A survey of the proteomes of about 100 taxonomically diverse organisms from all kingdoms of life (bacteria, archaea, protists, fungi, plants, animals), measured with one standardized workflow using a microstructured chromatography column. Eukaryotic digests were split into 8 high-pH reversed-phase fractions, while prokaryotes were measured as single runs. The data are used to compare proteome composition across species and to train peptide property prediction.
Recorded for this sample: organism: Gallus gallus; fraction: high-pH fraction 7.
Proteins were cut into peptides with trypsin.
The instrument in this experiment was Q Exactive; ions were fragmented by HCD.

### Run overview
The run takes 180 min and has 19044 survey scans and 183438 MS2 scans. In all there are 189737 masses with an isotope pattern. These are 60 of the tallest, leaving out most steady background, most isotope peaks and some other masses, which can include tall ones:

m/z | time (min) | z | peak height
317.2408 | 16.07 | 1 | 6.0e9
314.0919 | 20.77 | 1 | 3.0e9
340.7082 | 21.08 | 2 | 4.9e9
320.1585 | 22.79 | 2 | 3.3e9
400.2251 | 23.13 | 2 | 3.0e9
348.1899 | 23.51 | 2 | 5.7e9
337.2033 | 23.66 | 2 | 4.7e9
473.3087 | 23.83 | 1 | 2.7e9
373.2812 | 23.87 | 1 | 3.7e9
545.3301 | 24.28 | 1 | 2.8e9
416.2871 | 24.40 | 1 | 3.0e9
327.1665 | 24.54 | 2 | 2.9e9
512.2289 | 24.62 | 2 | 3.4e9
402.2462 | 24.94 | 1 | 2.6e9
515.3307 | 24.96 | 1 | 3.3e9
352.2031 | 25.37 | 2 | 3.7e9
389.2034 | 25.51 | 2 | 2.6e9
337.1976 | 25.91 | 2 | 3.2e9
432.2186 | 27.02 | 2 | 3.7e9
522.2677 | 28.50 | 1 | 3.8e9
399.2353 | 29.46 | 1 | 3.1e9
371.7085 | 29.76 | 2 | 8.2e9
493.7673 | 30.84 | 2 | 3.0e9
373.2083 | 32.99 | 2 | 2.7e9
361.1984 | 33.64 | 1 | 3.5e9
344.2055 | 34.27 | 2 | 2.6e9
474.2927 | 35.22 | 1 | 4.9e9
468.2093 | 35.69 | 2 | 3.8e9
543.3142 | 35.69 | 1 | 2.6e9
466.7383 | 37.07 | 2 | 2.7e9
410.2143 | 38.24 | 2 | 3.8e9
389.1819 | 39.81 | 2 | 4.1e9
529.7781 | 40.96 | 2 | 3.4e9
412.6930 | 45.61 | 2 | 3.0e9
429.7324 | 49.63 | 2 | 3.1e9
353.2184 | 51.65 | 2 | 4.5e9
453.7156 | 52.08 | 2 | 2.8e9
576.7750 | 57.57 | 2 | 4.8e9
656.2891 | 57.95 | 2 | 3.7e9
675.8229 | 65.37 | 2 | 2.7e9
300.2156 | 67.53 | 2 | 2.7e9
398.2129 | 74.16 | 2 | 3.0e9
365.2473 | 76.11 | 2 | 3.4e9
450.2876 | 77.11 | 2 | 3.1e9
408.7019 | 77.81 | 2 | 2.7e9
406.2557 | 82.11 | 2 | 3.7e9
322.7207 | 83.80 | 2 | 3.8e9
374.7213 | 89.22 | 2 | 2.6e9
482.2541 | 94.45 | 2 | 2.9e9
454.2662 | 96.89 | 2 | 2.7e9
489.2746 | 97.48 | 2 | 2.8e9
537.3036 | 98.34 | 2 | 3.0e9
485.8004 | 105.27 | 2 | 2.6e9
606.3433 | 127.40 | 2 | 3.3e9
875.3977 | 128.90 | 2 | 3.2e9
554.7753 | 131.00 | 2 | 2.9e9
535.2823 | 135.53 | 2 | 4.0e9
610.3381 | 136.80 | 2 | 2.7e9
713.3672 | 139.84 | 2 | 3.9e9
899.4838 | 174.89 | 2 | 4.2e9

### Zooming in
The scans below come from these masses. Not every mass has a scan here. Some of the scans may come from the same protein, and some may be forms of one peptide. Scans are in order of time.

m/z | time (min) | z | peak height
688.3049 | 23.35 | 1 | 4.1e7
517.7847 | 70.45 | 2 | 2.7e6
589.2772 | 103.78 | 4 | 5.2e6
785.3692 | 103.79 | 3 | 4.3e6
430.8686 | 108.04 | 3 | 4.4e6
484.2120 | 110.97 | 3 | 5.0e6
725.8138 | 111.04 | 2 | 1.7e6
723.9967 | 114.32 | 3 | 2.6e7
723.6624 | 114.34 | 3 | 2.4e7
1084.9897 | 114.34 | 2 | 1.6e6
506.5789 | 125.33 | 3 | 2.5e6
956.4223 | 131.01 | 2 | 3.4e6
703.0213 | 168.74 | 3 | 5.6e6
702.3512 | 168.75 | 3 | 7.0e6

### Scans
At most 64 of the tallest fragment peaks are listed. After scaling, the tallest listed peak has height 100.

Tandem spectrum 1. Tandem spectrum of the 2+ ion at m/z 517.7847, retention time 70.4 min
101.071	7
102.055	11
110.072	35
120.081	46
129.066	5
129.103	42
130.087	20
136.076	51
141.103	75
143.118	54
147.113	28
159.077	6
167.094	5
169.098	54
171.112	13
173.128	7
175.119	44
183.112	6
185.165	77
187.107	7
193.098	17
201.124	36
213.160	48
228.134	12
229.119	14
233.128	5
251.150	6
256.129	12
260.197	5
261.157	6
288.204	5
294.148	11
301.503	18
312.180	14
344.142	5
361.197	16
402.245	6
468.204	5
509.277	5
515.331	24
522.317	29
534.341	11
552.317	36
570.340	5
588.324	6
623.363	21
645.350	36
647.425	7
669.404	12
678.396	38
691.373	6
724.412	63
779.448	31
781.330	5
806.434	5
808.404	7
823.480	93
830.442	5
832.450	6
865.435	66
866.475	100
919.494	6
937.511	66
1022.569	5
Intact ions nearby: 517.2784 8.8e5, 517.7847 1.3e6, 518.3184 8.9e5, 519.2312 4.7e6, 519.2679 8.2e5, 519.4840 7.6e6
Match: PASTYILNR
Certainty: 99%
Could also be: none found
Interpreted peaks:
866.48: y7
141.10: a2
937.51: y8
169.10: b2
136.08: immonium Y
175.12: y1
678.40: y5
779.45: y6
515.33: y4
256.13: b3
228.13: a3
402.25: y3
919.49: y8-18
509.28: precursor-17^2+

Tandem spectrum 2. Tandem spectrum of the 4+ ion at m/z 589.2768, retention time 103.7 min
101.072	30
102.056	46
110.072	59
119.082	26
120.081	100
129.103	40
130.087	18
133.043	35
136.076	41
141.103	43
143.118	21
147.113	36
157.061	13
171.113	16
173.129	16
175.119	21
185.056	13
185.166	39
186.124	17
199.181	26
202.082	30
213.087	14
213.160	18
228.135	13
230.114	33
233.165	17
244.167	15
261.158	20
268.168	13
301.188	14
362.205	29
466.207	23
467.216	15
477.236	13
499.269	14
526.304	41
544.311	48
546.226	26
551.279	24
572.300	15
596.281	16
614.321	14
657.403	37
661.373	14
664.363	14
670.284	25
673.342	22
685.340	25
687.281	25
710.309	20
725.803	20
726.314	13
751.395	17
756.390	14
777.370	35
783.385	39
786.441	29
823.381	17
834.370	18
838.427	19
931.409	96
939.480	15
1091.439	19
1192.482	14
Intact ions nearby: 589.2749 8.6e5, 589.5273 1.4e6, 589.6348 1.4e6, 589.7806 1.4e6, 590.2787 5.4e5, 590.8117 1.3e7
Match: K(+57.02)VTGTLETQFTC(+57.02)PFC(+57.02)NHEK
Certainty: 50%
Could also be: (+57.02)-KVTGTLETQFTC(+57.02)PFC(+57.02)NHEK (prob. 40%)
Interpreted peaks (best match):
120.08: immonium F
931.41: y7
110.07: immonium H
544.31: b5
102.06: immonium E
526.30: b5-18
129.10: y1-18
657.40: b6
147.11: y1
133.04: immonium C(cam)
101.07: immonium Q
786.44: b7
546.23: y8^2+
670.28: y10^2+
687.28: y5
466.21: y7^2+
725.80: y11-17^2+
1091.44: y8
834.37: y6
130.09: y1-17
1192.48: y9
499.27: b9-18^2+
268.17: b2-17

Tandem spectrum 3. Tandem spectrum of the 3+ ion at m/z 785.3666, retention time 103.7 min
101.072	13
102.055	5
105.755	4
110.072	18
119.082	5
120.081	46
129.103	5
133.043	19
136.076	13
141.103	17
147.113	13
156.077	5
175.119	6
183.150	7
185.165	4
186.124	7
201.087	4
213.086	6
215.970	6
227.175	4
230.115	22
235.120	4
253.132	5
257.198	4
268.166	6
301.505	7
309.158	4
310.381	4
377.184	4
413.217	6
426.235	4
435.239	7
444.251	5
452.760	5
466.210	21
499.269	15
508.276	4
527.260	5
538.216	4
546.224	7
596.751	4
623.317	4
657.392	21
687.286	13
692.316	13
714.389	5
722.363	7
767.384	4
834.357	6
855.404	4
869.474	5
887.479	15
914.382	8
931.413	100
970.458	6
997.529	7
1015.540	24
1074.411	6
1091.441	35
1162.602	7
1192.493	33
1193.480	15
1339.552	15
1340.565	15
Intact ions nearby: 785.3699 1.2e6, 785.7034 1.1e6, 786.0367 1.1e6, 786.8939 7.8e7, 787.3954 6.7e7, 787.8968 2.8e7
Match: (+57.02)-KVTGTLETQFTC(+57.02)PFC(+57.02)NHEK
Certainty: 65%
Could also be: K(+57.02)VTGTLETQFTC(+57.02)PFC(+57.02)NHEK (prob. 25%)
Interpreted peaks (best match):
931.41: y7
120.08: immonium F
1091.44: y8
1192.49: y9
1015.54: b9
230.12: TQ internal
466.21: y7^2+
657.39: b6
133.04: immonium C(cam)
110.07: immonium H
1340.57: y10 M+1
887.48: b8
1339.55: y10
499.27: b9-18^2+
687.29: y5
147.11: y1
101.07: immonium Q
914.38: y7-17
435.24: b8-18^2+
997.53: b9-18
186.12: b1
1162.60: b10
546.22: y8^2+
268.17: b2-17
834.36: y6
413.22: y3
1074.41: y8-17
869.47: b8-18
102.06: immonium E
129.10: y1-18
444.25: b8^2+
527.26: y4
377.18: TQF internal
257.20: a2
508.28: b9^2+
596.75: y9^2+
623.32: b11-18^2+
426.24: b4-17

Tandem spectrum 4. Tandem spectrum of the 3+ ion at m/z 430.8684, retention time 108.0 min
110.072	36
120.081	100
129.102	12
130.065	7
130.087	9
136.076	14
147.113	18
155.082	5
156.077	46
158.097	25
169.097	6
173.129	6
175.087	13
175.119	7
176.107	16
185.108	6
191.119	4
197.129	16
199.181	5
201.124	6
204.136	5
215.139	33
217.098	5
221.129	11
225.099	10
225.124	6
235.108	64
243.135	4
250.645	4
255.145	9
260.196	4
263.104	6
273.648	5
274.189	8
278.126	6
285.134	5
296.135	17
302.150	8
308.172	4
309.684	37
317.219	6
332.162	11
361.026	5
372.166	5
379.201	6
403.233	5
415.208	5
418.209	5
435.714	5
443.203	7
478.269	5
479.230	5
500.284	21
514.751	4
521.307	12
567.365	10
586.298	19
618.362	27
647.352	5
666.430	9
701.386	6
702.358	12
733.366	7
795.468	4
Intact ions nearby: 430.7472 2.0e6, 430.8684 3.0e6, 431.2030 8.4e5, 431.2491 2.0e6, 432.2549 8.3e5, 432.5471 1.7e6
Match: DFASHFPAYVH
Certainty: 99%
Could also be: none found
Interpreted peaks:
120.08: immonium F
235.11: a2
156.08: y1
110.07: immonium H
586.30: y5
296.14: ASH internal
136.08: immonium Y
332.16: PAY internal
255.15: y2
443.20: FASH internal
733.37: y6
278.13: ASH-18 internal
263.10: b2
479.23: y8^2+
418.21: y3
435.71: y7^2+
372.17: SHF internal
514.75: y9^2+

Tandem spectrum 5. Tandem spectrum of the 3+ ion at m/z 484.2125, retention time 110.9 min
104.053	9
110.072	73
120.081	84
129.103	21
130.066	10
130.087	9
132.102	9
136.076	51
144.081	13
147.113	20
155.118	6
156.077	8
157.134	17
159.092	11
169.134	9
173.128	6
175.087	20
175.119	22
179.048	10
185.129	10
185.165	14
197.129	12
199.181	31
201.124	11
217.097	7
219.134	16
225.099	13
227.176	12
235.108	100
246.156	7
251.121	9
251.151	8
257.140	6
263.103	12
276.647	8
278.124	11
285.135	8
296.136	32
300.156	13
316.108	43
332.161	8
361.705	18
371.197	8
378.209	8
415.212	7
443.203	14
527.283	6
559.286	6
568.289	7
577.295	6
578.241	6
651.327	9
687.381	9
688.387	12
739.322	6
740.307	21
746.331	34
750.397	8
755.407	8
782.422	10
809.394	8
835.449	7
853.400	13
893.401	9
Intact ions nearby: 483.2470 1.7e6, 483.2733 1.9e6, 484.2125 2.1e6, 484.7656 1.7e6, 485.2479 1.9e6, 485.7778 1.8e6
Against scan 4, this peptide measures about 160.03 Da heavier. The peaks in common include scan 4's b2. Moved by the same mass: that scan's y1 to 316.11 (y2 here), y3 to 578.24 (y4 here), y5 to 746.33 (y6 here), y6 to 893.40 (y7 here).
Match: DFASHFPAYVHC(+57.02)
Certainty: 75%
Could also be: another sequence or form (prob. 25%)
Interpreted peaks:
235.11: a2
120.08: immonium F
110.07: immonium H
136.08: immonium Y
316.11: y2
746.33: y6
296.14: ASH internal
443.20: FASH internal
225.10: SH internal
263.10: b2
278.12: ASH-18 internal
179.05: y1
893.40: y7
332.16: PAY internal
285.14: HF internal
568.29: PAYVH internal
578.24: y4
257.14: HF-28 internal

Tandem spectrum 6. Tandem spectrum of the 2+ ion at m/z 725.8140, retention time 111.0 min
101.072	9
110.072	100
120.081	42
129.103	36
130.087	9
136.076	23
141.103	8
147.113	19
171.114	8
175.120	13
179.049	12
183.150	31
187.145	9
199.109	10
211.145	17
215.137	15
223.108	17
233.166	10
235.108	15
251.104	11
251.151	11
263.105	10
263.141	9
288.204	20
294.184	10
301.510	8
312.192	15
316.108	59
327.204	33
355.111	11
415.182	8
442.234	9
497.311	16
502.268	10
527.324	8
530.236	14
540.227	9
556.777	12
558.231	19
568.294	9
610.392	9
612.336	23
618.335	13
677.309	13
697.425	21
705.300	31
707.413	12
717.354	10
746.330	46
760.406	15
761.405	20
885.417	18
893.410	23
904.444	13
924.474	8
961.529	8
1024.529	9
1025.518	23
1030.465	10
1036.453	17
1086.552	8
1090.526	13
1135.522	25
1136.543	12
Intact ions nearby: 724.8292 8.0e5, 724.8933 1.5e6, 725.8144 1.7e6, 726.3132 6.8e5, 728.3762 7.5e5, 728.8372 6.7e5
Relative to scan 4, the neutral mass is about 160.03 Da heavier. The peaks in common include scan 4's b2. Moved by the same mass: that scan's y1 to 316.11 (y2 here), y5 to 746.33 (y6 here).
Match: DFASHFPAYVHC(+57.02)
Certainty: 99%
Could also be: none found
Interpreted peaks:
110.07: immonium H
316.11: y2
746.33: y6
120.08: immonium F
705.30: b6
1135.52: b10
136.08: immonium Y
558.23: b5
1036.45: b9
235.11: a2
530.24: a5
677.31: a6
179.05: y1
263.11: b2
1030.47: y8
263.14: YV internal
540.23: b5-18

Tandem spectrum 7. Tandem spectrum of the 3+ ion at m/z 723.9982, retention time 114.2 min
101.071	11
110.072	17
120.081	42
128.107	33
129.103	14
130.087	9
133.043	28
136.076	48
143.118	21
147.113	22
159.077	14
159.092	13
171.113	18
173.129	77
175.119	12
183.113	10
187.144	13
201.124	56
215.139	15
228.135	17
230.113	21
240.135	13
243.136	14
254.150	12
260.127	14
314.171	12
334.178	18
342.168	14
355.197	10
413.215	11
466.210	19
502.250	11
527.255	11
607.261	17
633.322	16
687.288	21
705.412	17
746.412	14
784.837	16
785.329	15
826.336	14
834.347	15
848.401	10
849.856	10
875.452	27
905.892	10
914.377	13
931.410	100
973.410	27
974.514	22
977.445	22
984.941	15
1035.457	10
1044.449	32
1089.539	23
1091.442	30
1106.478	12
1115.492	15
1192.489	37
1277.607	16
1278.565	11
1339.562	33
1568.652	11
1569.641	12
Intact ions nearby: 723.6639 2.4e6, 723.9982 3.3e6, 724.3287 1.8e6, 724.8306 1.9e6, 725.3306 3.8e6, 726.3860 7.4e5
Match: VTGTLETQFTC(+57.02)PFC(+57.02)NHEK as its M+1 isotope
Certainty: 99%
Could also be: none found
Interpreted peaks:
931.41: y7
173.13: a2
201.12: b2
120.08: immonium F
1192.49: y9
1339.56: y10
1091.44: y8
133.04: immonium C(cam)
147.11: y1
230.11: TQ internal
687.29: y5
466.21: y7^2+
110.07: immonium H
784.84: y12^2+
984.94: y16^2+
215.14: TL internal
129.10: y1-18
159.08: TG internal
260.13: TGT internal
243.14: LE internal
914.38: y7-17
187.14: TL-28 internal
240.14: b3-18
101.07: immonium Q
413.22: y3
527.26: y4
1568.65: y12
905.89: y14^2+
1035.46: y17^2+
183.11: b2-18
130.09: y1-17

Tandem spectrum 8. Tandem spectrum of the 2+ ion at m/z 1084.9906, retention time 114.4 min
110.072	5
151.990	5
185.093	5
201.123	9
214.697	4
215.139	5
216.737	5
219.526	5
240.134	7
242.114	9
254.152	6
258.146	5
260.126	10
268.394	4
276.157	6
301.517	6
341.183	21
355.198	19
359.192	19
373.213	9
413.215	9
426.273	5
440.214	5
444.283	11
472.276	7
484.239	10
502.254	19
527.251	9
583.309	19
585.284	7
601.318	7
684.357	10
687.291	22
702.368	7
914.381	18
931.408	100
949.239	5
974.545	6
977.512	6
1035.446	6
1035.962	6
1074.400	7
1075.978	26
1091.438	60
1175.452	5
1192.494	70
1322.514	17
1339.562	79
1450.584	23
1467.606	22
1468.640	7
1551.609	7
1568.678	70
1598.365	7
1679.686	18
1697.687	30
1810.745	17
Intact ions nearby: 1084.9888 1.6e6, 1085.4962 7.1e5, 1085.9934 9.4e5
Match: VTGTLETQFTC(+57.02)PFC(+57.02)NHEK
Certainty: 99%
Could also be: none found
Interpreted peaks:
931.41: y7
1339.56: y10
1192.49: y9
1568.68: y12
1091.44: y8
1697.69: y13
1075.98: precursor-18^2+
1450.58: y11-17
687.29: y5
1467.61: y11
341.18: b4-18
583.31: b6-18
359.19: b4
1679.69: y13-18
914.38: y7-17
1322.51: y10-17
444.28: a5
260.13: TGT internal
684.36: b7-18
242.11: TGT-18 internal
527.25: y4
413.22: y3
201.12: b2
601.32: b6
240.13: b3-18
1551.61: y12-17
702.37: b7
1074.40: y8-17
472.28: b5
276.16: y2
977.51: b9
1035.45: y17^2+
1175.45: y9-17
215.14: TL internal
258.15: b3
110.07: immonium H

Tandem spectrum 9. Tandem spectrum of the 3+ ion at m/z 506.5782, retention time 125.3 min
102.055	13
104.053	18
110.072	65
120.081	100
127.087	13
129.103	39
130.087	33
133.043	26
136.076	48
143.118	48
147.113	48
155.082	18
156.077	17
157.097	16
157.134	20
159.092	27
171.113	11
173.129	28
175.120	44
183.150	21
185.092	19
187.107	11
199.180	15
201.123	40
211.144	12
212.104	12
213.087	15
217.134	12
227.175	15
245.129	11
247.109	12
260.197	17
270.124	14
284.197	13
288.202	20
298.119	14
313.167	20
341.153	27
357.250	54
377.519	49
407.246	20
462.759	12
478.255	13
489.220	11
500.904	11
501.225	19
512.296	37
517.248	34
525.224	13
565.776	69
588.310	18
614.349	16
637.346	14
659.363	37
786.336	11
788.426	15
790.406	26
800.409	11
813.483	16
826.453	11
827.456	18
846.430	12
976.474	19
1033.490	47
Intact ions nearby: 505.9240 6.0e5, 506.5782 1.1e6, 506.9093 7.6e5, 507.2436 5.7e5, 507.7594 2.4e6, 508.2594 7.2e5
Match: C(+57.02)NIHFNLM(+15.99)DPLK
Certainty: 99%
Could also be: none found
Interpreted peaks:
120.08: immonium F
110.07: immonium H
357.25: y3
147.11: y1
129.10: y1-18
130.09: y1-17
133.04: a1
976.47: y8-17
104.05: immonium M
260.20: y2
525.22: b4
500.90: precursor-17^3+
786.34: b6

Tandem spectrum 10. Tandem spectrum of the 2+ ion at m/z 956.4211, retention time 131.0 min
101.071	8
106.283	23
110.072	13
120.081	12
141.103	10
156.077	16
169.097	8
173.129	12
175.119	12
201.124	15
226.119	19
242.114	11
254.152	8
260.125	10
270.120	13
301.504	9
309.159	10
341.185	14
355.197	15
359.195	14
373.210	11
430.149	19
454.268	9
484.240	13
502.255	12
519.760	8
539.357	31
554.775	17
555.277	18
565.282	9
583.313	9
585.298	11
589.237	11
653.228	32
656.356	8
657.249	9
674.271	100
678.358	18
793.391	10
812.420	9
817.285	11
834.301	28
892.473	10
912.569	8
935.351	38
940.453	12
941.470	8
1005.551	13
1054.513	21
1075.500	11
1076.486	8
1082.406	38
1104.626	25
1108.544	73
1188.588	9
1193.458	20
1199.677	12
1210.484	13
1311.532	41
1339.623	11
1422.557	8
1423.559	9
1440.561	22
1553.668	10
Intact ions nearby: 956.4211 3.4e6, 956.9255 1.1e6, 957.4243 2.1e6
Relative to scan 8, the neutral mass is about 257.14 Da lighter. Shared peaks include scan 8's b2 and b4. Shifted by that mass: that scan's y3 to 156.08 (y1 here), y4 to 270.12 (y2 here), y5 to 430.15 (y3 here), y7 to 674.27 (y5 here), y8 to 834.30 (y6 here).
Match: VTGTLETQFTC(+57.02)PFC(+57.02)NH
Certainty: 99%
Could also be: none found
Interpreted peaks:
674.27: y5
1311.53: y10
1082.41: y8
935.35: y7
834.30: y6
1440.56: y11
1193.46: y9-17
430.15: y3
156.08: y1
201.12: b2
341.19: b4-18
359.20: b4
1210.48: y9
110.07: immonium H
270.12: y2
120.08: immonium F
173.13: a2
817.29: y6-17
242.11: TGT-18 internal
373.21: TGTL internal
1553.67: y12
260.13: TGT internal
583.31: b6-18
454.27: b5-18
812.42: b8-18
657.25: y5-17
1423.56: y11-17
101.07: immonium Q
1422.56: y11-18

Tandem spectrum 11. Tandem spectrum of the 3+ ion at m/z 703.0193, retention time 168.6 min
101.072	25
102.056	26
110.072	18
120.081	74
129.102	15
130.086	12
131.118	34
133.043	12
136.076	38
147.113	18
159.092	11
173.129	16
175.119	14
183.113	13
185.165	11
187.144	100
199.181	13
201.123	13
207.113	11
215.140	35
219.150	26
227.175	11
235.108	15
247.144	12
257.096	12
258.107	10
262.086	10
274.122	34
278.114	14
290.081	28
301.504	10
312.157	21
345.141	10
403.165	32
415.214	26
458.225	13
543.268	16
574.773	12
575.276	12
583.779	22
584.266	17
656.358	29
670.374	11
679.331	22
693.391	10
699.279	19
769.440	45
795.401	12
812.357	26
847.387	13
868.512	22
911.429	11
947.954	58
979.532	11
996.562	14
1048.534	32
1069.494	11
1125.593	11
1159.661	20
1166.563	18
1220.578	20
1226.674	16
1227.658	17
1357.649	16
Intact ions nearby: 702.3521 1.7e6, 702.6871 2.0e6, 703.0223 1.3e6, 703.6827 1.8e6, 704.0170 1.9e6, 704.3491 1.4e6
Match: IC(+57.02)ELSFETEQVLLQHMK as its M+2 isotope
Certainty: 99%
Could also be: none found
Interpreted peaks:
120.08: immonium F
769.44: y6
274.12: b2
403.17: b3
656.36: y5
102.06: immonium E
415.21: y3
101.07: immonium Q
868.51: y7
110.07: immonium H
147.11: y1
1226.67: y10
543.27: y4
129.10: y1-18
996.56: y8
458.23: TEQV internal
795.40: y13^2+
133.04: immonium C(cam)
130.09: y1-17
1125.59: y9
979.53: y8-17

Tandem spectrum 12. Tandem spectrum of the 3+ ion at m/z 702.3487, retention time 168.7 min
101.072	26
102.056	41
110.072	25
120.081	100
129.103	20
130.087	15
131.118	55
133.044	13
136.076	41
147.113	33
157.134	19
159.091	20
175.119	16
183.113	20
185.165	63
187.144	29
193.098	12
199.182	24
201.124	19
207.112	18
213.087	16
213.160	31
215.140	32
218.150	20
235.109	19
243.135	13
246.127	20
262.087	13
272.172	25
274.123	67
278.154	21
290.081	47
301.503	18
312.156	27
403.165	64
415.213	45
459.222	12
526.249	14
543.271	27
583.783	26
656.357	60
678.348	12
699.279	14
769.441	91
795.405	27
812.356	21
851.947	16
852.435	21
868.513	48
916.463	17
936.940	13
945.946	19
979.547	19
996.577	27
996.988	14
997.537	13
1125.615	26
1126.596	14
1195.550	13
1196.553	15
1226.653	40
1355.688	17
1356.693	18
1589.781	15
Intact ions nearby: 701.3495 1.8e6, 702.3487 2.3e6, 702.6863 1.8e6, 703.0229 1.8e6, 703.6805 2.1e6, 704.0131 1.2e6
Match: IC(+57.02)ELSFETEQVLLQHMK
Certainty: 99%
Could also be: none found
Interpreted peaks:
120.08: immonium F
769.44: y6
274.12: b2
403.17: b3
185.17: VL-28 internal
656.36: y5
868.51: y7
290.08: C(+57.02)E internal
415.21: y3
102.06: immonium E
1226.65: y10
147.11: y1
215.14: EL-28 internal
213.16: VL internal
795.41: y13^2+
996.58: y8
543.27: y4
101.07: immonium Q
1125.62: y9
110.07: immonium H
278.15: y2
129.10: y1-18
246.13: a2
183.11: LS-18 internal
201.12: LS internal
235.11: SF internal
979.55: y8-17
1356.69: y11 M+1
207.11: SF-28 internal
1355.69: y11
916.46: y15^2+
851.95: y14^2+
130.09: y1-17
526.25: y4-17
243.14: EL internal
262.09: C(+57.02)E-28 internal
133.04: immonium C(cam)
678.35: y11^2+

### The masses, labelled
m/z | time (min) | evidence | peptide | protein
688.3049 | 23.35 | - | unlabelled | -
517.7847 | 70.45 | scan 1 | PASTYILNR | ZNF280D
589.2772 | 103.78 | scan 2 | K(+57.02)VTGTLETQFTC(+57.02)PFC(+57.02)NHEK (site uncertain) | ELOF1
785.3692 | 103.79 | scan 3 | (+57.02)-KVTGTLETQFTC(+57.02)PFC(+57.02)NHEK (site uncertain) | ELOF1
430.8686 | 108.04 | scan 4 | DFASHFPAYVH | ZNF280D
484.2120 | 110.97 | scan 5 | DFASHFPAYVHC(+57.02) (uncertain) | ZNF280D, if the peptide is right
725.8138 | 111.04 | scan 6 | DFASHFPAYVHC(+57.02) | ZNF280D
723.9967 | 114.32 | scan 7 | VTGTLETQFTC(+57.02)PFC(+57.02)NHEK as its M+1 isotope | ELOF1
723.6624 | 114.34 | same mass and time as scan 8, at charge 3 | VTGTLETQFTC(+57.02)PFC(+57.02)NHEK | ELOF1
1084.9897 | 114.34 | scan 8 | VTGTLETQFTC(+57.02)PFC(+57.02)NHEK | ELOF1
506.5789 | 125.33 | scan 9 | C(+57.02)NIHFNLM(+15.99)DPLK | ZNF280D
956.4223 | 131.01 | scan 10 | VTGTLETQFTC(+57.02)PFC(+57.02)NH | ELOF1
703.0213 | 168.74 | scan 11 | IC(+57.02)ELSFETEQVLLQHMK as its M+2 isotope | ZNF280D
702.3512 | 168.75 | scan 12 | IC(+57.02)ELSFETEQVLLQHMK | ZNF280D

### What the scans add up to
- Scans 1, 4, 6, 9, 11 and 12: 5 peptides of Zinc finger protein 280D (ZNF280D, A0A1D5NX23). These scans cover residues 43-51, 253-264, 402-418 and 622-633 of its 935 residues. Scan 5 may belong here too.
- Scans 2, 3, 7, 8 and 10: 3 peptides of Transcription elongation factor 1 homolog (ELOF1, A0A8V0XIL4). These scans cover residues 25-43 of its 93 residues.